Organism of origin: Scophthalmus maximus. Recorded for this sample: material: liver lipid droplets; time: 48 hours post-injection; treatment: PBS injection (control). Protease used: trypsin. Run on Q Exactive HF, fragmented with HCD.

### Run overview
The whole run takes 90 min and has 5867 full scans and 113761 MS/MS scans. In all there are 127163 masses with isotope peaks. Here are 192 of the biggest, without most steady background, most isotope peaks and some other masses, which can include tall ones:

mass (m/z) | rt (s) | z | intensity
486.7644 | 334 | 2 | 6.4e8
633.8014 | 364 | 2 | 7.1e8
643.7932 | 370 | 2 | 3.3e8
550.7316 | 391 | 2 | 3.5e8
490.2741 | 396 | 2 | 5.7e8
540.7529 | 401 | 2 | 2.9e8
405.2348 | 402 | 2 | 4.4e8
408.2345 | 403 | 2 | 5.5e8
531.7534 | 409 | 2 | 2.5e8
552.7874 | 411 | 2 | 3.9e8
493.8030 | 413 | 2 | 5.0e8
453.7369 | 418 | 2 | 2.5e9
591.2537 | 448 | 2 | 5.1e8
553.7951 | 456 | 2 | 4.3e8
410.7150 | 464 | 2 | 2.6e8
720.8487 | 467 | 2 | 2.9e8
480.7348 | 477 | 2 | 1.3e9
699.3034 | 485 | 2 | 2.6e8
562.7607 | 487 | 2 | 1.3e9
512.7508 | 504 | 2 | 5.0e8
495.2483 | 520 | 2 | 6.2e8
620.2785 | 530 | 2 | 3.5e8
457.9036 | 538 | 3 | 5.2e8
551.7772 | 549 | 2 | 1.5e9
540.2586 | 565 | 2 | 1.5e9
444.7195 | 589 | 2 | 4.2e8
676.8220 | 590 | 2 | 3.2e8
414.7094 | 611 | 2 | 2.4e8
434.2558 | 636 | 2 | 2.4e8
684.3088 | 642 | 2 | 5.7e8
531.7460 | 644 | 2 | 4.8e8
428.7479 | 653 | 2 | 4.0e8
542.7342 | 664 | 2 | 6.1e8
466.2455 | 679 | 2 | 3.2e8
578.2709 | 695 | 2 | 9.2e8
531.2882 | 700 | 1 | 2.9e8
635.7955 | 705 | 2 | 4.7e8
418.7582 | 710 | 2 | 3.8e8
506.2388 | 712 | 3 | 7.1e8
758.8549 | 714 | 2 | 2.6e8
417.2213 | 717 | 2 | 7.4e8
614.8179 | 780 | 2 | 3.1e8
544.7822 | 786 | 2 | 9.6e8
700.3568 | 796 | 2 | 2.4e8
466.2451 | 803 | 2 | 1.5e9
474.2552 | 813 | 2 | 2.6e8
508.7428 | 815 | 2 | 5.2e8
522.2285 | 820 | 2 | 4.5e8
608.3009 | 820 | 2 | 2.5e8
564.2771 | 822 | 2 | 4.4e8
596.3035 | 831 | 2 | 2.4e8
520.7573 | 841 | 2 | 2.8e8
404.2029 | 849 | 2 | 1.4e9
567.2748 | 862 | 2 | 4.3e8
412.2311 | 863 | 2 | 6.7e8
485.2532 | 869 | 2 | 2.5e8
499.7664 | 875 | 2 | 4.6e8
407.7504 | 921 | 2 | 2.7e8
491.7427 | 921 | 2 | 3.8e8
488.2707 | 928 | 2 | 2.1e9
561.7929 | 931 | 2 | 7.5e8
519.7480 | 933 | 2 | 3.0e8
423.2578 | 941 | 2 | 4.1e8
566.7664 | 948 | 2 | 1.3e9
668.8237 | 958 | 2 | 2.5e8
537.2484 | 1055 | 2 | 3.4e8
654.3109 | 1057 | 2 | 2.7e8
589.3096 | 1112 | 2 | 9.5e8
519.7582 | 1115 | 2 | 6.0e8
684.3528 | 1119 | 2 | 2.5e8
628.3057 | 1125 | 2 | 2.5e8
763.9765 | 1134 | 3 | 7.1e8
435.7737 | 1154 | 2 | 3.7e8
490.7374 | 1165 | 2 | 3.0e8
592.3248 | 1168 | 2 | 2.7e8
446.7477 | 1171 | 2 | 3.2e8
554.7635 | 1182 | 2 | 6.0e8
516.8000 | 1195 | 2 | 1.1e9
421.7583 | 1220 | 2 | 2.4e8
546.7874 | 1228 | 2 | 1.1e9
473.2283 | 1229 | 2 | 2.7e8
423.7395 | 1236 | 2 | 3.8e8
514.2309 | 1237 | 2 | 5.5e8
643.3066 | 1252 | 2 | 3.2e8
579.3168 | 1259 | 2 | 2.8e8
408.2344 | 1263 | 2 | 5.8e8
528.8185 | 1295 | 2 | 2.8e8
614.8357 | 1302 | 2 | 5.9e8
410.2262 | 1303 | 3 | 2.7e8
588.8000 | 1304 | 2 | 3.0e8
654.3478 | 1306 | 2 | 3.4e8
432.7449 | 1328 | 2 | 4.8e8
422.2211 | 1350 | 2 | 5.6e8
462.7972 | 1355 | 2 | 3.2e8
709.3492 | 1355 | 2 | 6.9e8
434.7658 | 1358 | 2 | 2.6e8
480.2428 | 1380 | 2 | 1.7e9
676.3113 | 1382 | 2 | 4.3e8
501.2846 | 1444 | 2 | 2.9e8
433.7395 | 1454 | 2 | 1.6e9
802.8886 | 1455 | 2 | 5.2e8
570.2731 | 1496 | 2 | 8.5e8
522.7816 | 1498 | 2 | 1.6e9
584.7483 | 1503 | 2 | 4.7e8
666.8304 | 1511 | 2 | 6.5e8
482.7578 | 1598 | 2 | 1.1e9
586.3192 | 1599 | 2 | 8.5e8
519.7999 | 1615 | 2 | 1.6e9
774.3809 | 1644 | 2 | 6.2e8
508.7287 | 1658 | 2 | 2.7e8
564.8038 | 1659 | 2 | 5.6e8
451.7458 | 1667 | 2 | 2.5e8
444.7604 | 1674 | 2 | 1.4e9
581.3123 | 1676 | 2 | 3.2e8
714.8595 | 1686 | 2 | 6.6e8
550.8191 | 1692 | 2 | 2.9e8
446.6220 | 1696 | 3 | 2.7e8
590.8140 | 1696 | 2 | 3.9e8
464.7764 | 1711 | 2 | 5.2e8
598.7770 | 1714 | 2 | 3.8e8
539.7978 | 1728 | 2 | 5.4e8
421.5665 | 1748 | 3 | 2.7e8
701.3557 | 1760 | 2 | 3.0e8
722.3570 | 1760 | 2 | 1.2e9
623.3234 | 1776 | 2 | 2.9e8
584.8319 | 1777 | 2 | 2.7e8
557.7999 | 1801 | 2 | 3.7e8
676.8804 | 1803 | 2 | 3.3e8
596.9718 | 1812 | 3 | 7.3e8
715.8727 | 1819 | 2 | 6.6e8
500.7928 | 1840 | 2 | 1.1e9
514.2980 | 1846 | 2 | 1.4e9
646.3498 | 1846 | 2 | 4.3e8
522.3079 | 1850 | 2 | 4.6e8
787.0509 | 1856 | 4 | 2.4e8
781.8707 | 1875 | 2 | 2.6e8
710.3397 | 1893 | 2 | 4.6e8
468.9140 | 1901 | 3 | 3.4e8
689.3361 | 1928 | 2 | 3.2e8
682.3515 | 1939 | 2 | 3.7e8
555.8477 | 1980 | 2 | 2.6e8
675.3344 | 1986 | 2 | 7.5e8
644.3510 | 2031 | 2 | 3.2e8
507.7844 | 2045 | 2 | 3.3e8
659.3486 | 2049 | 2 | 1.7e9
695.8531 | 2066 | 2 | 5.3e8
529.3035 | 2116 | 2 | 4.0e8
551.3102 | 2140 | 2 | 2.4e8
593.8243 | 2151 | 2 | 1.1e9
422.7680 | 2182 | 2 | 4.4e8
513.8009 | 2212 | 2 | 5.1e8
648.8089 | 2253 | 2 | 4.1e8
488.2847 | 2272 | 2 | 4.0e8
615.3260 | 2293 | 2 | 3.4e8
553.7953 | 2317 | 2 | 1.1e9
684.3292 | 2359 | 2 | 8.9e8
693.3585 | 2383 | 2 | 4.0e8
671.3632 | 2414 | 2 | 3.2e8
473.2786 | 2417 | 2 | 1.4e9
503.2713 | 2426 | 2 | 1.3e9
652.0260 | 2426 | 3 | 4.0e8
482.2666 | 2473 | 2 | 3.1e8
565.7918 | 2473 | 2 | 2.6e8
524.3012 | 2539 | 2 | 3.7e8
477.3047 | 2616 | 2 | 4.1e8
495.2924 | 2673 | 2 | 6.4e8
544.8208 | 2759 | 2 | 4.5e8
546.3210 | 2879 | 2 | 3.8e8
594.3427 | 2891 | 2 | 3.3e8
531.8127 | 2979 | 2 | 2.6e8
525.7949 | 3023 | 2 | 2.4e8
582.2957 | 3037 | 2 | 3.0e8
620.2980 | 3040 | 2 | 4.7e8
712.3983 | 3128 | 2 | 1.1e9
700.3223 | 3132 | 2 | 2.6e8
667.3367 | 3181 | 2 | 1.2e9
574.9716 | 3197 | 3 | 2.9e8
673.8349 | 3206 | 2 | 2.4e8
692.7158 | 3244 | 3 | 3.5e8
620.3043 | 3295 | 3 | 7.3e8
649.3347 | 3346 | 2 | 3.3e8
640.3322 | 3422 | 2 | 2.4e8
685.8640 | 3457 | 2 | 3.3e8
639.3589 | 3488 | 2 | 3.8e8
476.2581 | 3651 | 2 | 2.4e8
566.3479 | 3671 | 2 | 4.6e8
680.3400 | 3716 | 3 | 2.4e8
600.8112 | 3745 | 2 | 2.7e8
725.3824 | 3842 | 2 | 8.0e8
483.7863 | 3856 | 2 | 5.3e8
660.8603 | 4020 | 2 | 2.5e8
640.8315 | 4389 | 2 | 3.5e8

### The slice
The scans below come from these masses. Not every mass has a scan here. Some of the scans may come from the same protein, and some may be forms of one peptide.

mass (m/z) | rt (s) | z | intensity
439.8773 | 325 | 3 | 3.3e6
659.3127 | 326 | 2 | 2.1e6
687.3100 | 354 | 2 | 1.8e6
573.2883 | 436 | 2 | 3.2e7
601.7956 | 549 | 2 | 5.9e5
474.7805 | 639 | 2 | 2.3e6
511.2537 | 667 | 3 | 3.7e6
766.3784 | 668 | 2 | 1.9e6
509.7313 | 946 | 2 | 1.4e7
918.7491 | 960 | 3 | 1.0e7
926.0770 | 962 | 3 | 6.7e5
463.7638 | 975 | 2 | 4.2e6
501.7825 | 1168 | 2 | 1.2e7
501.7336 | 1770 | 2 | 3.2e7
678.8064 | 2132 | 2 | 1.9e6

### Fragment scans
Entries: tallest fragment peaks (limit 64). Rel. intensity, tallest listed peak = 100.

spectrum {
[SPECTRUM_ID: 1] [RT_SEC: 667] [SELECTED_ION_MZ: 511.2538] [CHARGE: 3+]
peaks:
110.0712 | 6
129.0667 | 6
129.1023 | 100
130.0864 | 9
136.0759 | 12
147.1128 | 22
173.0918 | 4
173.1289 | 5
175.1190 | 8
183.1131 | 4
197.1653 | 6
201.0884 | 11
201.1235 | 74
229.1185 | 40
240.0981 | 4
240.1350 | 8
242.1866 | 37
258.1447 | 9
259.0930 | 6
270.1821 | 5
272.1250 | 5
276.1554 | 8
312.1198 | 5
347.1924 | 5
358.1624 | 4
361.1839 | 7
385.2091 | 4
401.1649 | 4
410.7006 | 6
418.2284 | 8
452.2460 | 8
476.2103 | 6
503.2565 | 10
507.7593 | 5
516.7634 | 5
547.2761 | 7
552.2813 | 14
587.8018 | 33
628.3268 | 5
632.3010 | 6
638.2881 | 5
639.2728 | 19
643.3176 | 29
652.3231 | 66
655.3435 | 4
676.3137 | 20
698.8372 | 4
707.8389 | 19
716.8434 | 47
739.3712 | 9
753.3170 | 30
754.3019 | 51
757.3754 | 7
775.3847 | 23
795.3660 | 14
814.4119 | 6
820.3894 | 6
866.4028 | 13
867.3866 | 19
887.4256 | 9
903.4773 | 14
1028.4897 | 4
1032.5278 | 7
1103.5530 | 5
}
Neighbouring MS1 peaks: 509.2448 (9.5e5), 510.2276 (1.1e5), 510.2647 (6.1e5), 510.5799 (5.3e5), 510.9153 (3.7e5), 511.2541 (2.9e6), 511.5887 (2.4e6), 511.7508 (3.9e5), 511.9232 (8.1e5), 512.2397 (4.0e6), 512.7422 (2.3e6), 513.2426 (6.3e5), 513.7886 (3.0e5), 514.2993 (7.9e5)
First choice: VEEAAEKVEEAAEK (confidence 0.99)
Annotation: 147.1128 is y1 | 276.1554 is y2 | 347.1924 is y3 | 418.2284 is y4 | 547.2761 is y5 | 676.3137 is y6 | 775.3847 is y7 | 903.4773 is y8 | 452.2460 is y8++ | 1032.5278 is y9 | 516.7634 is y9++ | 1103.5530 is y10 | 552.2813 is y10++ | 587.8018 is y11++ | 652.3231 is y12++ | 716.8434 is y13++ | 229.1185 is b2 | 358.1624 is b3 | 757.3754 is b7 | 129.1023 is y1-H2O | 130.0864 is y1-NH3 | 258.1447 is y2-H2O | 507.7593 is y9-H2O++ | 643.3176 is y12-H2O++ | 707.8389 is y13-H2O++ | 201.1235 is a2 | 173.0918 is int. EA-CO | 201.0884 is int. EA | 259.0930 is int. EE | 272.1250 is int. EAA | 401.1649 is int. EEAA

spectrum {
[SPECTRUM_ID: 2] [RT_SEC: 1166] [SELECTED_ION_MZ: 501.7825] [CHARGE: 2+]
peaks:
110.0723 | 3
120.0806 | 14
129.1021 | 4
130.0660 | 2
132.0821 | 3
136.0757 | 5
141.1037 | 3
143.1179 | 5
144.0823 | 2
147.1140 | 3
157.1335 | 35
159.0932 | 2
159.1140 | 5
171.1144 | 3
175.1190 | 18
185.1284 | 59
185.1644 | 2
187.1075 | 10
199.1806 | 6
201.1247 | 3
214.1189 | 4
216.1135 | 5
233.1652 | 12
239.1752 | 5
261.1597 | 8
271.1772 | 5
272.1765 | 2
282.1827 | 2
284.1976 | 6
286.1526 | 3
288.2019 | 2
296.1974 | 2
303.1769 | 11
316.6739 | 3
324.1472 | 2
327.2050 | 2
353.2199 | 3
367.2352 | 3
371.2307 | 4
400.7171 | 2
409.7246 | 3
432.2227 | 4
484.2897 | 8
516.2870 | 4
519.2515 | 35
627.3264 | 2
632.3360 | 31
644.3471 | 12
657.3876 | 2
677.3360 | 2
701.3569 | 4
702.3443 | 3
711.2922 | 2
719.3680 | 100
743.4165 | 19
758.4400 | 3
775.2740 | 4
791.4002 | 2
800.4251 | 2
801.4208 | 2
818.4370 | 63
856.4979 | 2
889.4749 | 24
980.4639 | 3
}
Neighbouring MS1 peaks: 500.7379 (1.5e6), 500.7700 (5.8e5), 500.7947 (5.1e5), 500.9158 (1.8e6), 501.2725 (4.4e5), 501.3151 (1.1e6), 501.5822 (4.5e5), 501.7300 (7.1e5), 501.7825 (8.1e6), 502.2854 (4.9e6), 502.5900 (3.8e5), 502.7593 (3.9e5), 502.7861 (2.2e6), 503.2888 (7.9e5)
First choice: LAVSLSEQR (confidence 0.99)
Annotation: 175.1190 is y1 | 303.1769 is y2 | 432.2227 is y3 | 519.2515 is y4 | 632.3360 is y5 | 316.6739 is y5++ | 719.3680 is y6 | 818.4370 is y7 | 409.7246 is y7++ | 889.4749 is y8 | 185.1284 is b2 | 284.1976 is b3 | 371.2307 is b4 | 286.1526 is y2-NH3 | 701.3569 is y6-H2O | 702.3443 is y6-NH3 | 800.4251 is y7-H2O | 400.7171 is y7-H2O++ | 353.2199 is b4-H2O | 157.1335 is a2 | 143.1179 is int. AV-CO | 159.1140 is int. VS-CO | 171.1144 is int. AV | 187.1075 is int. VS | 201.1247 is int. SL

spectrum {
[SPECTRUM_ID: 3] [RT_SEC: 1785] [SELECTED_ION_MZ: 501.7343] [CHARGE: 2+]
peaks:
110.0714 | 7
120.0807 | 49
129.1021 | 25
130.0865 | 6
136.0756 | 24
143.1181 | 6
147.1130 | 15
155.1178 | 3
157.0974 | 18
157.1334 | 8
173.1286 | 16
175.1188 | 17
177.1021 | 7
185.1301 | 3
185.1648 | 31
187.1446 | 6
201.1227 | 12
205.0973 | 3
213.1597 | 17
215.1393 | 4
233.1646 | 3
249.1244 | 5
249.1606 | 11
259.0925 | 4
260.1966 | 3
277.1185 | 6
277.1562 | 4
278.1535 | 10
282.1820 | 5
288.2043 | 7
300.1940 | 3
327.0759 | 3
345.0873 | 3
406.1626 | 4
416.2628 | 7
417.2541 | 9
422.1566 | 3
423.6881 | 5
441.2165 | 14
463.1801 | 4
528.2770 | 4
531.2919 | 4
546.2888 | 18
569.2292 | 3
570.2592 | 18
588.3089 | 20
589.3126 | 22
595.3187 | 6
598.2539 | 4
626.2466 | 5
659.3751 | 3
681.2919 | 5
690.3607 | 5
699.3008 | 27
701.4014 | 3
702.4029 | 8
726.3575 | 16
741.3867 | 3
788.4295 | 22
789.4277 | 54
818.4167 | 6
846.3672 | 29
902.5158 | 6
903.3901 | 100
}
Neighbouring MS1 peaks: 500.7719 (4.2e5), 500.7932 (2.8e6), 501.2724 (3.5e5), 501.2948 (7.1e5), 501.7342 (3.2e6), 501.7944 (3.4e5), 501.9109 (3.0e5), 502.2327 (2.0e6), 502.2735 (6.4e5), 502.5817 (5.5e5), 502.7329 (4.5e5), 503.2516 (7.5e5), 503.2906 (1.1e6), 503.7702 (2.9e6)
First choice: VGFEEYMK (confidence 0.99)
Annotation: 147.1130 is y1 | 278.1535 is y2 | 441.2165 is y3 | 570.2592 is y4 | 699.3008 is y5 | 846.3672 is y6 | 423.6881 is y6++ | 903.3901 is y7 | 157.0974 is b2 | 130.0865 is y1-NH3 | 277.1185 is y4-NH3++ | 681.2919 is y5-H2O | 129.1021 is a2 | 177.1021 is int. GF-CO | 205.0973 is int. GF | 259.0925 is int. EE | 406.1626 is int. FEE | 422.1566 is int. EEY | 463.1801 is int. GFEE | 120.0807 is Imm-F | 136.0756 is Imm-Y
Probable second peptide in the scan: VLSIGDGIAR (2+, m/z 500.79): 175.1188 is y1 | 213.1597 is b2 | 300.1940 is b3 | 416.2628 is y4 | 531.2919 is y5 | 588.3089 is y6 | 788.4295 is y8

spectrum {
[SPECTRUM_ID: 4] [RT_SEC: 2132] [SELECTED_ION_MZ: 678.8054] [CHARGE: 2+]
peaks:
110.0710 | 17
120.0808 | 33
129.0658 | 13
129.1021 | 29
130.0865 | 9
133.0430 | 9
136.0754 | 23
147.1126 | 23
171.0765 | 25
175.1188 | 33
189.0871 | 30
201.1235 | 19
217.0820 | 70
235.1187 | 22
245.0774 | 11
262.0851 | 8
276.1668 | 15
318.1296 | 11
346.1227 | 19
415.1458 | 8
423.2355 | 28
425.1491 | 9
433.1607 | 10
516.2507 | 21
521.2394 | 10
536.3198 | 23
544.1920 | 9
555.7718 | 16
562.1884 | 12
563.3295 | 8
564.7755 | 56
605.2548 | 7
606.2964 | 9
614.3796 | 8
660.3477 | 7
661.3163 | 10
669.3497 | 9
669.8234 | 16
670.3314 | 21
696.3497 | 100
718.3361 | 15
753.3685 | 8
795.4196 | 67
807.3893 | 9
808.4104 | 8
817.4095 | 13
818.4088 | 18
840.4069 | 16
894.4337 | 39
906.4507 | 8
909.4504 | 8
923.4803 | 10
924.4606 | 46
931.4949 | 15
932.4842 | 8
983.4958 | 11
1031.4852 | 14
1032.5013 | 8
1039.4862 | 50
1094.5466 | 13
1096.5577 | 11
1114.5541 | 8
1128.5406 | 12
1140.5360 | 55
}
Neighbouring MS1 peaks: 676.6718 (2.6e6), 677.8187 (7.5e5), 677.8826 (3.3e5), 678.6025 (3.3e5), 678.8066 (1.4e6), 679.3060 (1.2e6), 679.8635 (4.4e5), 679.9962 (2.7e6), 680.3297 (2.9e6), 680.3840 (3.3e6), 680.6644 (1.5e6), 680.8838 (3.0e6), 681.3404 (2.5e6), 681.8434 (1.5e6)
First choice: TDTDEVC(+57.02)LFTR (confidence 0.90)
Annotation: 175.1188 is y1 | 276.1668 is y2 | 423.2355 is y3 | 536.3198 is y4 | 696.3497 is y5 | 795.4196 is y6 | 924.4606 is y7 | 1039.4862 is y8 | 1140.5360 is y9 | 217.0820 is b2 | 318.1296 is b3 | 433.1607 is b4 | 906.4507 is y7-H2O | 415.1458 is b4-H2O | 544.1920 is b5-H2O | 189.0871 is a2 | 245.0774 is int. DE | 346.1227 is int. TDE | 120.0808 is Imm-F | 133.0430 is Imm-C(cam)

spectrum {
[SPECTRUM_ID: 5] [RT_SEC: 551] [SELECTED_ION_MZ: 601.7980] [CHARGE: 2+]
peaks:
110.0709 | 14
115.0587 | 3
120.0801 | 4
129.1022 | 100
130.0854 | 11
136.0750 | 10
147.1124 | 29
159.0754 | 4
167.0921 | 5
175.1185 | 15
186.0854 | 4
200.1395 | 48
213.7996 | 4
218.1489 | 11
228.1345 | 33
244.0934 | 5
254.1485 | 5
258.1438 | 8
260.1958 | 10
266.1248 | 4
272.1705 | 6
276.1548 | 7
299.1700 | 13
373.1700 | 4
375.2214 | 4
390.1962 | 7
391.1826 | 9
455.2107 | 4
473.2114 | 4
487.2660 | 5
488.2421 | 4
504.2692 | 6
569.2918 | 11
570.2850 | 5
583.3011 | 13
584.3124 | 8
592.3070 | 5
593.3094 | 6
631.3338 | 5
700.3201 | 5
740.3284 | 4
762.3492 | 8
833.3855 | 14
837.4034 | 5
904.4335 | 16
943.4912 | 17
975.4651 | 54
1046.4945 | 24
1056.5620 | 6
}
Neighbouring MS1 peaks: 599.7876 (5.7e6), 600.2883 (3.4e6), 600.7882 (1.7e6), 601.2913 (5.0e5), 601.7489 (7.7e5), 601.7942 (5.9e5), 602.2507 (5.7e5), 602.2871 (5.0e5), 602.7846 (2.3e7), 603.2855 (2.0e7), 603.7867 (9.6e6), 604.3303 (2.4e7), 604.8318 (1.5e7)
First choice: (+57.02)-VAAAAEEEVEK (confidence 0.80)
Annotation: 147.1124 is y1 | 276.1548 is y2 | 375.2214 is y3 | 504.2692 is y4 | 762.3492 is y6 | 833.3855 is y7 | 904.4335 is y8 | 975.4651 is y9 | 488.2421 is y9++ | 1046.4945 is y10 | 228.1345 is b2 | 299.1700 is b3 | 570.2850 is b6 | 130.0854 is y1-NH3 | 258.1438 is y2-H2O | 373.1700 is y6-NH3++ | 129.1022 is a1 | 200.1395 is a2

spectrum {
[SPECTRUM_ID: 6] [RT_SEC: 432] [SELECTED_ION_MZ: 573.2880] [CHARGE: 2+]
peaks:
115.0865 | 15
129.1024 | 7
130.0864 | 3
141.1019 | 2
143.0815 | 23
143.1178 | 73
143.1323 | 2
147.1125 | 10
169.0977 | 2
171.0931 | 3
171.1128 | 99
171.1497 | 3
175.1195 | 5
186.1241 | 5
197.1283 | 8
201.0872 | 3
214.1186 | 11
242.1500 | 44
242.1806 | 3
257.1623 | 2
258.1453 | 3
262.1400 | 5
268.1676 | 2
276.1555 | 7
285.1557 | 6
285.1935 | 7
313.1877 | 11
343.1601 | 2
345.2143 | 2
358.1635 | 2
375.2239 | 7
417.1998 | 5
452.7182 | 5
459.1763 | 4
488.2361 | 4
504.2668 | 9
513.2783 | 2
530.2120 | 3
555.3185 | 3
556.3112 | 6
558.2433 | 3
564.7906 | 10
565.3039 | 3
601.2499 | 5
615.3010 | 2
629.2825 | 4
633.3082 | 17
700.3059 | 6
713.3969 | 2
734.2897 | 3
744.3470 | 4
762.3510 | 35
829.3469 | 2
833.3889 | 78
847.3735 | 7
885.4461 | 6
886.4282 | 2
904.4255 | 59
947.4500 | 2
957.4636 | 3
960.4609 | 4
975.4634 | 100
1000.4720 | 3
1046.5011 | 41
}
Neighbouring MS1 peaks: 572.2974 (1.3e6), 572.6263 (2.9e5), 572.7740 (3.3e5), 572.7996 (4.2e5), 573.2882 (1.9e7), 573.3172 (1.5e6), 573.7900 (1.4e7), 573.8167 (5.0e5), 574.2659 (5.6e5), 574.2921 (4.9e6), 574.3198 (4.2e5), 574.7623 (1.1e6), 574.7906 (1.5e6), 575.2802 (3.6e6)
First choice: VAAAAEEEVEK (confidence 0.99)
Annotation: 147.1125 is y1 | 276.1555 is y2 | 375.2239 is y3 | 504.2668 is y4 | 633.3082 is y5 | 762.3510 is y6 | 833.3889 is y7 | 417.1998 is y7++ | 904.4255 is y8 | 452.7182 is y8++ | 975.4634 is y9 | 488.2361 is y9++ | 1046.5011 is y10 | 171.1128 is b2 | 242.1500 is b3 | 313.1877 is b4 | 129.1024 is y1-H2O | 130.0864 is y1-NH3 | 258.1453 is y2-H2O | 615.3010 is y5-H2O | 744.3470 is y6-H2O | 143.1178 is a2 | 285.1935 is a4 | 115.0865 is int. AA-CO | 143.0815 is int. AA | 201.0872 is int. AE | 214.1186 is int. AAA | 285.1557 is int. AAAA | 343.1601 is int. AAAE | 358.1635 is int. EEV

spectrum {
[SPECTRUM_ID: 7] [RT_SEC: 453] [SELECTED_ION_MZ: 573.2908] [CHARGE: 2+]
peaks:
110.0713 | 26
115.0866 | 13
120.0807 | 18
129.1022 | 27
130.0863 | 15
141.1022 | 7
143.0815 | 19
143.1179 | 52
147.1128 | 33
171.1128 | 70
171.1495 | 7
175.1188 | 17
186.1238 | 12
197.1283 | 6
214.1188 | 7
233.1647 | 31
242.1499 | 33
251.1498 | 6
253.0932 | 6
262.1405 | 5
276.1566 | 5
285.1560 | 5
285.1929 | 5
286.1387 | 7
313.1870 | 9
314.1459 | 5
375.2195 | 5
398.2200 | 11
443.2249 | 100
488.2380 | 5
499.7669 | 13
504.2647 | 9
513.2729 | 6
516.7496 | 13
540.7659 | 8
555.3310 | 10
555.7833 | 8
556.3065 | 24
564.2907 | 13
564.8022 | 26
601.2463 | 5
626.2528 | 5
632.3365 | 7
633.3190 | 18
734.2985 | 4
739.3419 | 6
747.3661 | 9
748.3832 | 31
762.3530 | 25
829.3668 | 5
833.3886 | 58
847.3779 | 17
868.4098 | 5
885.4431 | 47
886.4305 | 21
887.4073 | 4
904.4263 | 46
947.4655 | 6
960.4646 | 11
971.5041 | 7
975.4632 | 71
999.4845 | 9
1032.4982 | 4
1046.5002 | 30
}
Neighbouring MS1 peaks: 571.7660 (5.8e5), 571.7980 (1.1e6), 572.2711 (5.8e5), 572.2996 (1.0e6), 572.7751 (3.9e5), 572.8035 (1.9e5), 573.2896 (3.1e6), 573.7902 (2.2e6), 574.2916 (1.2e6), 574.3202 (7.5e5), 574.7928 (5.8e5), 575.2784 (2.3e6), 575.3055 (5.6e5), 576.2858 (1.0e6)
The same precursor as scan 6 and at about the same time. The peaks in common include that scan's y3, y4, y6, y7, y8, y9, y9++ and y10.
First choice: VAAAAEEEVEK (confidence 0.99)
Annotation: 147.1128 is y1 | 276.1566 is y2 | 375.2195 is y3 | 504.2647 is y4 | 762.3530 is y6 | 833.3886 is y7 | 904.4263 is y8 | 975.4632 is y9 | 488.2380 is y9++ | 1046.5002 is y10 | 171.1128 is b2 | 242.1499 is b3 | 313.1870 is b4 | 129.1022 is y1-H2O | 130.0863 is y1-NH3 | 887.4073 is y8-NH3 | 143.1179 is a2 | 285.1929 is a4 | 115.0866 is int. AA-CO | 143.0815 is int. AA | 214.1188 is int. AAA | 285.1560 is int. AAAA

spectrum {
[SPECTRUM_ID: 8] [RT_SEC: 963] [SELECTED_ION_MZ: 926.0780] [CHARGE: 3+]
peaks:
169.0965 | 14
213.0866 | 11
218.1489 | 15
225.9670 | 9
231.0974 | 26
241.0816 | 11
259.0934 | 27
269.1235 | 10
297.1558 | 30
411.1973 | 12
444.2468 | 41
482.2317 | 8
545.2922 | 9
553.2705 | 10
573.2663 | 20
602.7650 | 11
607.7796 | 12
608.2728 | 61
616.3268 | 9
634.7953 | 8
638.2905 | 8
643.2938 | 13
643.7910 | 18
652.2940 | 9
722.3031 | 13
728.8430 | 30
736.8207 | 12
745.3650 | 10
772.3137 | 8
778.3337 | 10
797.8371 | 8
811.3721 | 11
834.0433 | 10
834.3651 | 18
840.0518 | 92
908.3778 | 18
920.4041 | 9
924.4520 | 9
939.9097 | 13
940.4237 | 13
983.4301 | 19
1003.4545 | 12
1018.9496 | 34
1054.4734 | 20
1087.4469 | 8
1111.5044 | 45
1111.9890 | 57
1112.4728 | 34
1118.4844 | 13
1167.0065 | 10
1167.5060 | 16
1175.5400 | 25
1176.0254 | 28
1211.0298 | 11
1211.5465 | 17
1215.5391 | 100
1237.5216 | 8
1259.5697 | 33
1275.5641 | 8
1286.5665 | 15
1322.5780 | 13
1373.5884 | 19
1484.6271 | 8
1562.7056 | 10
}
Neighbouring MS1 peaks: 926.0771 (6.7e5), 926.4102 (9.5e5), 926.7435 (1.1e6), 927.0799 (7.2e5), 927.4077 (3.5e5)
First choice: no peptide assigned

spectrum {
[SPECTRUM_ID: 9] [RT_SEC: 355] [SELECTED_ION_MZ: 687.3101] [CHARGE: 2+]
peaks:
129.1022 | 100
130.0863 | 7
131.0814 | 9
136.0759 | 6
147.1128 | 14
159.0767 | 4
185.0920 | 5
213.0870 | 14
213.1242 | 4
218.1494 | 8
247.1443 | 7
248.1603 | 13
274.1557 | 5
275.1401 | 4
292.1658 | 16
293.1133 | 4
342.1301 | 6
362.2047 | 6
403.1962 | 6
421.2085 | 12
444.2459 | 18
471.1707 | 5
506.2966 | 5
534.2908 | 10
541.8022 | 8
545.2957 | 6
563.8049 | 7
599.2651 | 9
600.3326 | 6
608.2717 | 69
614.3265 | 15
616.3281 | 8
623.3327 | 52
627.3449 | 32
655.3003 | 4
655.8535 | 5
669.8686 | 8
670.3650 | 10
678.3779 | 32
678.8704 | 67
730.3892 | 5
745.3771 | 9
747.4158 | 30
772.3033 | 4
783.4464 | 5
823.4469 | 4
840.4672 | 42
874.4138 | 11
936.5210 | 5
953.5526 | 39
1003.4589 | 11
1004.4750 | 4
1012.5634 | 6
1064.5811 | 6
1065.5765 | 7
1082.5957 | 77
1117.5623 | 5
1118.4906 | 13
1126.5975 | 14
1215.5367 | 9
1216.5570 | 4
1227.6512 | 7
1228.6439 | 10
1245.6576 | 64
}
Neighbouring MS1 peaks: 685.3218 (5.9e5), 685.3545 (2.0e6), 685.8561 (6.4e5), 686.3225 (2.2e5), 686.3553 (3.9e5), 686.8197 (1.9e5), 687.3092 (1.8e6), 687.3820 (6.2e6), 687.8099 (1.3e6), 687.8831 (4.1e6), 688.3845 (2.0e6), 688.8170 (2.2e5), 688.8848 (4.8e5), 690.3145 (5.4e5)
First choice: SAPDEEEATPEAK (confidence 0.99)
Annotation: 147.1128 is y1 | 218.1494 is y2 | 444.2459 is y4 | 545.2957 is y5 | 616.3281 is y6 | 745.3771 is y7 | 874.4138 is y8 | 1003.4589 is y9 | 1118.4906 is y10 | 1215.5367 is y11 | 608.2717 is y11++ | 159.0767 is b2 | 129.1022 is y1-H2O | 130.0863 is y1-NH3 | 599.2651 is y11-H2O++ | 131.0814 is a2 | 342.1301 is int. PDE | 471.1707 is int. PDEE

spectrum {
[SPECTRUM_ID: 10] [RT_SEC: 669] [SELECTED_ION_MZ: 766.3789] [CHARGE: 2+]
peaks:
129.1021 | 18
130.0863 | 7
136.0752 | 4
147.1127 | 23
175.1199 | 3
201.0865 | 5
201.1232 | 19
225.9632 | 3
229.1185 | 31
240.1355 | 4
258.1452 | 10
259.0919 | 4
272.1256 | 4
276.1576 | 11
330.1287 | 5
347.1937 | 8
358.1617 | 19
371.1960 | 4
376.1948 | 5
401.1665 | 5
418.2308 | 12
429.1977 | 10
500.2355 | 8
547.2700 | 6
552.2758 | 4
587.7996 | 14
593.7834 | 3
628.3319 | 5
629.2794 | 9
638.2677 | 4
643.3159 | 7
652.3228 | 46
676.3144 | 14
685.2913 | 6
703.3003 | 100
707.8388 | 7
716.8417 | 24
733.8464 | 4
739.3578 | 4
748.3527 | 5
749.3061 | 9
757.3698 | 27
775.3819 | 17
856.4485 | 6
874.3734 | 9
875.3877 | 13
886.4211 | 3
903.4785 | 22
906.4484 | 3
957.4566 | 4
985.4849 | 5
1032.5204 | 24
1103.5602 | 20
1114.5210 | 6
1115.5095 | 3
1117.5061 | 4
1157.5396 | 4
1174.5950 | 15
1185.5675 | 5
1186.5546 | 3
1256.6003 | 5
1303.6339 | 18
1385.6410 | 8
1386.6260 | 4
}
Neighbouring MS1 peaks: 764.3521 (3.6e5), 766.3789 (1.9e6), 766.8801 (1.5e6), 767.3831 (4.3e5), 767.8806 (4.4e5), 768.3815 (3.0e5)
Same neutral mass as scan 1, in a different charge state and at about the same time. Recurring here: scan 1's y7, y8, y9, y10, y10++, y11++, y12++ and y13++.
First choice: VEEAAEKVEEAAEK (confidence 0.99)
Annotation: 147.1127 is y1 | 276.1576 is y2 | 347.1937 is y3 | 418.2308 is y4 | 547.2700 is y5 | 676.3144 is y6 | 775.3819 is y7 | 903.4785 is y8 | 1032.5204 is y9 | 1103.5602 is y10 | 552.2758 is y10++ | 1174.5950 is y11 | 587.7996 is y11++ | 1303.6339 is y12 | 652.3228 is y12++ | 716.8417 is y13++ | 229.1185 is b2 | 358.1617 is b3 | 429.1977 is b4 | 500.2355 is b5 | 629.2794 is b6 | 757.3698 is b7 | 856.4485 is b8 | 985.4849 is b9 | 1114.5210 is b10 | 1185.5675 is b11 | 1256.6003 is b12 | 1385.6410 is b13 | 129.1021 is y1-H2O | 130.0863 is y1-NH3 | 258.1452 is y2-H2O | 643.3159 is y12-H2O++ | 707.8388 is y13-H2O++ | 739.3578 is b7-H2O | 201.1232 is a2 | 201.0865 is int. EA | 259.0919 is int. EE | 272.1256 is int. EAA | 330.1287 is int. EEA | 401.1665 is int. EEAA

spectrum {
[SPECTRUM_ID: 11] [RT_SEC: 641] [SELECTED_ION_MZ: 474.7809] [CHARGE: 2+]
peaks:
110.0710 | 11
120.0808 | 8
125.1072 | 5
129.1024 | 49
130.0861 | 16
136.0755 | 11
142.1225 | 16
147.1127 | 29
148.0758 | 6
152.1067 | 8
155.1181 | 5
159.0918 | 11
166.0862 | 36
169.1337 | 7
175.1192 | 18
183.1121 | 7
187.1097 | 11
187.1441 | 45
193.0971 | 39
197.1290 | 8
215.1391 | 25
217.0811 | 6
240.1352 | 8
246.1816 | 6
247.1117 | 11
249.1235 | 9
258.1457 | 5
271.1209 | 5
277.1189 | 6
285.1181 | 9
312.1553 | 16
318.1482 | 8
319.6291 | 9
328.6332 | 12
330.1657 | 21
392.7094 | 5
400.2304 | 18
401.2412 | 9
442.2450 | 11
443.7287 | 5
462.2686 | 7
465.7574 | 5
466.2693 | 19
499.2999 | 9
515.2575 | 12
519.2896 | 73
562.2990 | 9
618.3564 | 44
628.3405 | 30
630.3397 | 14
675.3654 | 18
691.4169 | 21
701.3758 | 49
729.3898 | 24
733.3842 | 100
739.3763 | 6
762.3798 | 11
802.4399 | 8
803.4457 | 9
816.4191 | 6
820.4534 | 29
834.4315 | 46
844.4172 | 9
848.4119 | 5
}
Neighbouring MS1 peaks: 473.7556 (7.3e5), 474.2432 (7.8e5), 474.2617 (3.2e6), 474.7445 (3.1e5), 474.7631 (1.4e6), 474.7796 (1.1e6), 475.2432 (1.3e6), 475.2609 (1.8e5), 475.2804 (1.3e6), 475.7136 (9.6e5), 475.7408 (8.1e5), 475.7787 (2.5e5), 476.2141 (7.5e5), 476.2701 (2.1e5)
First choice: KEFQGLVK (confidence 0.99)
Annotation: 147.1127 is y1 | 246.1816 is y2 | 691.4169 is y6 | 820.4534 is y7 | 258.1457 is b2 | 802.4399 is b7 | 129.1024 is y1-H2O | 130.0861 is y1-NH3 | 803.4457 is y7-NH3 | 240.1352 is b2-H2O | 515.2575 is b4-H2O | 466.2693 is precursor-NH3++ | 120.0808 is Imm-F
Probable second peptide in the scan: VM(+15.99)AMVPQR (2+, m/z 474.24): 175.1192 is y1 | 247.1117 is b2 | 318.1482 is b3 | 400.2304 is y3 | 499.2999 is y4 | 630.3397 is y5 | 701.3758 is y6 | 848.4119 is y7

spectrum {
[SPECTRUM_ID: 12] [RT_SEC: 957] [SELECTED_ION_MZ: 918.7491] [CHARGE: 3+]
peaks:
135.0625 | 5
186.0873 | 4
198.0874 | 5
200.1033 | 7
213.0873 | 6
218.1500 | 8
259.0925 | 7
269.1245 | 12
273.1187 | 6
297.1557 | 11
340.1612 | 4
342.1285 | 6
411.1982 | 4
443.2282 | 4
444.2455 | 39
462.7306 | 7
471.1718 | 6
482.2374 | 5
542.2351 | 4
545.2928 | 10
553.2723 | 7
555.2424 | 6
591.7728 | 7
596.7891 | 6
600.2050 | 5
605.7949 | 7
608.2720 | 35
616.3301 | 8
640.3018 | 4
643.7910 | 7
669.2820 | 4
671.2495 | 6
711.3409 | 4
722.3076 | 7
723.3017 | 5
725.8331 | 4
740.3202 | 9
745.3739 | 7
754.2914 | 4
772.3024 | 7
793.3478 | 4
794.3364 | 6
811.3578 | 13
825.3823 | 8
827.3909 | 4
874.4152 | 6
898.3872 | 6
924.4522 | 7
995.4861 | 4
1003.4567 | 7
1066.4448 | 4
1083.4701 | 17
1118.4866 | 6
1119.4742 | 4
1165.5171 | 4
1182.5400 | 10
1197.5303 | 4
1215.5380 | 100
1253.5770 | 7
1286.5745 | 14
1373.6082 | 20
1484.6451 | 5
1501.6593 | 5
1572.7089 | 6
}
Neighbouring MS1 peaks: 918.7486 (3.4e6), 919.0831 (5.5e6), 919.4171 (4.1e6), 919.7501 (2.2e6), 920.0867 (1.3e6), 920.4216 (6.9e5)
Against scan 9, the neutral mass is about 1380.62 Da heavier. The peaks in common include that scan's y5, y6, y7, y8, y9, y10, y11 and y11++.
First choice: EEPAQNAASGQVAQSAPDEEEATPEAK (confidence 0.99)
Annotation: 218.1500 is y2 | 444.2455 is y4 | 545.2928 is y5 | 616.3301 is y6 | 745.3739 is y7 | 874.4152 is y8 | 1003.4567 is y9 | 1118.4866 is y10 | 1215.5380 is y11 | 608.2720 is y11++ | 1286.5745 is y12 | 643.7910 is y12++ | 1373.6082 is y13 | 1501.6593 is y14 | 1572.7089 is y15 | 259.0925 is b2 | 555.2424 is b5 | 669.2820 is b6 | 740.3202 is b7 | 811.3578 is b8 | 898.3872 is b9 | 1083.4701 is b11 | 1182.5400 is b12 | 1253.5770 is b13 | 1197.5303 is y11-H2O | 1484.6451 is y14-NH3 | 827.3909 is y16-H2O++ | 722.3076 is b7-H2O | 793.3478 is b8-H2O | 794.3364 is b8-NH3 | 1066.4448 is b11-NH3 | 1165.5171 is b12-NH3 | 186.0873 is int. NA | 200.1033 is int. AQ | 213.0873 is int. PD | 273.1187 is int. SGQ | 297.1557 is int. PAQ | 342.1285 is int. PDE | 411.1982 is int. PAQN | 471.1718 is int. PDEE | 482.2374 is int. PAQNA | 553.2723 is int. PAQNAA | 671.2495 is int. PDEEEA

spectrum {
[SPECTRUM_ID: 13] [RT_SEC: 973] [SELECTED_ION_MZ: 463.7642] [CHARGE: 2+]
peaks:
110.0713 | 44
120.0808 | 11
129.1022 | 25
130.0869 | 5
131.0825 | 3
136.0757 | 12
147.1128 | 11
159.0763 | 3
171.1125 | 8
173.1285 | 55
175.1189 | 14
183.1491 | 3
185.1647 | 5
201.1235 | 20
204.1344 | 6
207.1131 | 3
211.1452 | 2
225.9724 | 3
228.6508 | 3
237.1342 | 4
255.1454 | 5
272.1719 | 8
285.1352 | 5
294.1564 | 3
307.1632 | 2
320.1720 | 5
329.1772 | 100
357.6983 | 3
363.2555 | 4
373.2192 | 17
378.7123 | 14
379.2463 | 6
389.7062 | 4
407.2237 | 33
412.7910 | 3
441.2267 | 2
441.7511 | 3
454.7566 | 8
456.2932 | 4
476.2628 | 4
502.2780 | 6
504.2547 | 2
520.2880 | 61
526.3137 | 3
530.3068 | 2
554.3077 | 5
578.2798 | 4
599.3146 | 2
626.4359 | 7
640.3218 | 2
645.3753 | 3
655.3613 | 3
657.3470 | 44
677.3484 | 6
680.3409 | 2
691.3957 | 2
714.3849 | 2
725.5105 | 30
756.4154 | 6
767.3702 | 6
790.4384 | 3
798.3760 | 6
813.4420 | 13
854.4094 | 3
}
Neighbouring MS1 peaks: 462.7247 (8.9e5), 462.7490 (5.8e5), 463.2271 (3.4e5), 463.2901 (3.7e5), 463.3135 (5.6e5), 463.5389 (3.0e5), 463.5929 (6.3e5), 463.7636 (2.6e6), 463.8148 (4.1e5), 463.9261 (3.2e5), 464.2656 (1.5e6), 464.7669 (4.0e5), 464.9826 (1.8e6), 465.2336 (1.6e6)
First choice: VAVHFTPR (confidence 0.99)
Annotation: 175.1189 is y1 | 272.1719 is y2 | 373.2192 is y3 | 520.2880 is y4 | 657.3470 is y5 | 329.1772 is y5++ | 756.4154 is y6 | 378.7123 is y6++ | 171.1125 is b2 | 554.3077 is b5 | 655.3613 is b6 | 255.1454 is y2-NH3 | 502.2780 is y4-H2O | 640.3218 is y5-NH3 | 320.1720 is y5-H2O++ | 526.3137 is a5 | 454.7566 is precursor-H2O++ | 237.1342 is int. VH | 285.1352 is int. HF | 110.0713 is Imm-H | 120.0808 is Imm-F

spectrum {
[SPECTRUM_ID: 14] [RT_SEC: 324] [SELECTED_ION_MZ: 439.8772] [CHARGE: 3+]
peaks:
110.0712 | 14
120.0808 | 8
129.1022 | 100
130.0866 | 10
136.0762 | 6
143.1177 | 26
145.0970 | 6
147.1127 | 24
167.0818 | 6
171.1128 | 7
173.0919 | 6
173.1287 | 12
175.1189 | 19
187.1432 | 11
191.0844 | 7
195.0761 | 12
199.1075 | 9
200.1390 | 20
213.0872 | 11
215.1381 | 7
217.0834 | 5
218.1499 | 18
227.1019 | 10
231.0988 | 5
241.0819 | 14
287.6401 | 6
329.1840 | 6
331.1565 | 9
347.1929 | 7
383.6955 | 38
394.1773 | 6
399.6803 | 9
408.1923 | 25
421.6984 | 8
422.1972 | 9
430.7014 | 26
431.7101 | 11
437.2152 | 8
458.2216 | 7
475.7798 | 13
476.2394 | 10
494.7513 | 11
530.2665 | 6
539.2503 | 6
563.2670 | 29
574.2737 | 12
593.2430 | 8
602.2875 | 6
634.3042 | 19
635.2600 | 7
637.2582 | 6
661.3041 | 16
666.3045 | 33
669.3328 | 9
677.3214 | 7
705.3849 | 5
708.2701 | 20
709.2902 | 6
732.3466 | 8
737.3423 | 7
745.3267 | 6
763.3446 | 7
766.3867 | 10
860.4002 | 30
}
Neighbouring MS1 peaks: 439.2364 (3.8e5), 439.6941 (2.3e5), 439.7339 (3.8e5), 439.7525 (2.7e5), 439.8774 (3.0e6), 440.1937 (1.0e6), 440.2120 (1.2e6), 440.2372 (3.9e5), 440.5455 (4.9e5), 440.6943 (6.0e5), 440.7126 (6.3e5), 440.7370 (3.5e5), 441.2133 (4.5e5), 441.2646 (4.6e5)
First choice: EEAKPEASEEAK (confidence 0.99)
Annotation: 147.1127 is y1 | 218.1499 is y2 | 347.1929 is y3 | 476.2394 is y4 | 563.2670 is y5 | 634.3042 is y6 | 763.3446 is y7 | 860.4002 is y8 | 430.7014 is y8++ | 494.7513 is y9++ | 530.2665 is y10++ | 458.2216 is b4 | 421.6984 is b8++ | 129.1022 is y1-H2O | 130.0866 is y1-NH3 | 200.1390 is y2-H2O | 329.1840 is y3-H2O | 241.0819 is b2-H2O | 666.3045 is b6-H2O | 737.3423 is b7-H2O | 231.0988 is a2 | 422.1972 is b8++ 13C

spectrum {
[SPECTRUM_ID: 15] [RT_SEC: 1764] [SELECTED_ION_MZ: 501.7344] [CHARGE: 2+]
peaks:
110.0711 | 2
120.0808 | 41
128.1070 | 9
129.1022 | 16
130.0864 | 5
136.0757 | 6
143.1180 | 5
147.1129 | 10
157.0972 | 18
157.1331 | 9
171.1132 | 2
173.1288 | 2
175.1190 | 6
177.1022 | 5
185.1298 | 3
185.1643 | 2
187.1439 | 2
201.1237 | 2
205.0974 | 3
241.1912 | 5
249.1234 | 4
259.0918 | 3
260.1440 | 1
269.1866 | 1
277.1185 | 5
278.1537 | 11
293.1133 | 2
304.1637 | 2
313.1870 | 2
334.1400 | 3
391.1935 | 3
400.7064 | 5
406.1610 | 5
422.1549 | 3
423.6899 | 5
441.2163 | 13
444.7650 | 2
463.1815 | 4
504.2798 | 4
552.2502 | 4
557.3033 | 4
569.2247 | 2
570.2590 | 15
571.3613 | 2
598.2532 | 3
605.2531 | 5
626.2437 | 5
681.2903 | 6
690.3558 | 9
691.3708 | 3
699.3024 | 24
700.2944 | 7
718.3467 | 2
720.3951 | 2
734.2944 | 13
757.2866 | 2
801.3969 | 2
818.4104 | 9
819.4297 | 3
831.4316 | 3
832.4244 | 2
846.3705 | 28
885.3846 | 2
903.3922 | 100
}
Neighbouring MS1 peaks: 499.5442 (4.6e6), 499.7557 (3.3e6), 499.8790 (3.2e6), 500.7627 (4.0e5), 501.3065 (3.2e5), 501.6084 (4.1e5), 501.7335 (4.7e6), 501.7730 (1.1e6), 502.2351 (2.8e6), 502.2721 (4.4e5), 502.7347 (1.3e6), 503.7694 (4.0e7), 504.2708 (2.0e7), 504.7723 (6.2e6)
Same precursor as scan 3 and at about the same time. The peaks in common include that scan's y1, y2, y3, y4, y5, y6, y6++ and y7.
First choice: VGFEEYMK (confidence 0.99)
Annotation: 147.1129 is y1 | 278.1537 is y2 | 441.2163 is y3 | 570.2590 is y4 | 699.3024 is y5 | 846.3705 is y6 | 423.6899 is y6++ | 903.3922 is y7 | 157.0972 is b2 | 304.1637 is b3 | 130.0864 is y1-NH3 | 260.1440 is y2-H2O | 552.2502 is y4-H2O | 277.1185 is y4-NH3++ | 681.2903 is y5-H2O | 885.3846 is y7-H2O | 129.1022 is a2 | 177.1022 is int. GF-CO | 205.0974 is int. GF | 259.0918 is int. EE | 293.1133 is int. EY | 334.1400 is int. GFE | 406.1610 is int. FEE | 422.1549 is int. EEY | 463.1815 is int. GFEE | 569.2247 is int. FEEY | 120.0808 is Imm-F | 136.0757 is Imm-Y
Probable second peptide in the scan: AIQWISER (2+, m/z 501.77): 175.1190 is y1 | 185.1298 is b2 | 313.1870 is b3 | 391.1935 is y3 | 504.2798 is y4 | 690.3558 is y5 | 818.4104 is y6

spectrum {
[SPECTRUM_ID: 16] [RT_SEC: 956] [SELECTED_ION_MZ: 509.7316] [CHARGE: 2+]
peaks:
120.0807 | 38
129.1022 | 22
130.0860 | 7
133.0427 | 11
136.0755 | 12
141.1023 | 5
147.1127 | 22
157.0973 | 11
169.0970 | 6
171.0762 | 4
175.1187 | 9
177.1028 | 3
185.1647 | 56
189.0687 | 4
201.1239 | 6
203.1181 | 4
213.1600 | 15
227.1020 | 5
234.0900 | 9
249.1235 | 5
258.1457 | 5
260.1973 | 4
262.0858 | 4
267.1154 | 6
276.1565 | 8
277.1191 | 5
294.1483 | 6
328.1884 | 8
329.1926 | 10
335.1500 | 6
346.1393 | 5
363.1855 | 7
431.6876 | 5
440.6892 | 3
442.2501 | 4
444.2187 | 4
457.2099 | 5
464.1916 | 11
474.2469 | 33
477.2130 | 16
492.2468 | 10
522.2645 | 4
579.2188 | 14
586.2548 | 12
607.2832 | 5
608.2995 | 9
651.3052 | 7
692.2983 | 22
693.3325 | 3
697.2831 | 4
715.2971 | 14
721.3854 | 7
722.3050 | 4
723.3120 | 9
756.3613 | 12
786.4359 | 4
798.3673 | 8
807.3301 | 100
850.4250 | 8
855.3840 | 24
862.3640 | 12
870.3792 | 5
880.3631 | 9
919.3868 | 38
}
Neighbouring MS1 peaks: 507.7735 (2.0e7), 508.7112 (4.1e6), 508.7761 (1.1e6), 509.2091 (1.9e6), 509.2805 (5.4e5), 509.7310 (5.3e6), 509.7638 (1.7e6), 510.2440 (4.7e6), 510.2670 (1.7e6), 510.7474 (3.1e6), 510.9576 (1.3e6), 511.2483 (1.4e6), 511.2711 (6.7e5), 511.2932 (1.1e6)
Relative to scan 15, the neutral mass is about 15.99 Da heavier. Recurring here: scan 15's b2 and y1. Moved by the same mass: that scan's y2 to 294.1483, y3 to 457.2099, y4 to 586.2548, y5 to 715.2971, y6 to 862.3640.
First choice: VGFEEYM(+15.99)K (confidence 0.99)
Annotation: 147.1127 is y1 | 294.1483 is y2 | 457.2099 is y3 | 586.2548 is y4 | 715.2971 is y5 | 862.3640 is y6 | 431.6876 is y6++ | 919.3868 is y7 | 157.0973 is b2 | 130.0860 is y1-NH3 | 277.1191 is y2-NH3 | 697.2831 is y5-H2O | 798.3673 is y6-CH4SO | 855.3840 is y7-CH4SO | 129.1022 is a2 | 120.0807 is Imm-F | 136.0755 is Imm-Y
Probable second peptide in the scan: VIDIDEC(+57.02)R (2+, m/z 510.24): 175.1187 is y1 | 213.1600 is b2 | 328.1884 is b3 | 335.1500 is y2 | 464.1916 is y3 | 579.2188 is y4 | 692.2983 is y5 | 807.3301 is y6

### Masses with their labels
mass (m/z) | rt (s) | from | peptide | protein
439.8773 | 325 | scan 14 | EEAKPEASEEAK | EF-hand domain-containing protein (A0A6A4RZ09)
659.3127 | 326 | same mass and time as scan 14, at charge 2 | EEAKPEASEEAK | EF-hand domain-containing protein (A0A6A4RZ09)
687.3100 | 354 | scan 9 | SAPDEEEATPEAK | EF-hand domain-containing protein (A0A6A4RZ09)
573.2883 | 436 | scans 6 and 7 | VAAAAEEEVEK | EF-hand domain-containing protein (A0A6A4RZ09)
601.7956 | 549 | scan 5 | (+57.02)-VAAAAEEEVEK (uncertain) | EF-hand domain-containing protein (A0A6A4RZ09), if the peptide is right
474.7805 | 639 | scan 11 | KEFQGLVK | EF-hand domain-containing protein (A0A6A4RZ09)
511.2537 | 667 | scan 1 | VEEAAEKVEEAAEK | EF-hand domain-containing protein (A0A6A4RZ09)
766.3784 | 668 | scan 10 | VEEAAEKVEEAAEK | EF-hand domain-containing protein (A0A6A4RZ09)
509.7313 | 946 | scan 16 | VGFEEYM(+15.99)K | EF-hand domain-containing protein (A0A6A4RZ09)
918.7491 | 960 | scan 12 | EEPAQNAASGQVAQSAPDEEEATPEAK | EF-hand domain-containing protein (A0A6A4RZ09)
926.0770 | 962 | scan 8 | unknown | -
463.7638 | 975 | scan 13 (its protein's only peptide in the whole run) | VAVHFTPR | Uncharacterized protein (A0A6A4SZB7) (rests on one peptide)
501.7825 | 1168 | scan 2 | LAVSLSEQR | EF-hand domain-containing protein (A0A6A4RZ09)
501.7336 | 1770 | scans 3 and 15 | VGFEEYMK | EF-hand domain-containing protein (A0A6A4RZ09)
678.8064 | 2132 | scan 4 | TDTDEVC(+57.02)LFTR | Ribosomal L1 domain-containing protein 1 (A0A6A4RR84)

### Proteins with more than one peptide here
- Scans 1, 2, 3, 6, 7, 9, 10, 11, 12, 14, 15 and 16: 8 peptides of EF-hand domain-containing protein (F2P81_023372, A0A6A4RZ09). These scans cover residues 114-121, 152-159, 164-172, 177-215 and 294-318 of its 325 residues. Scan 5 may belong here too.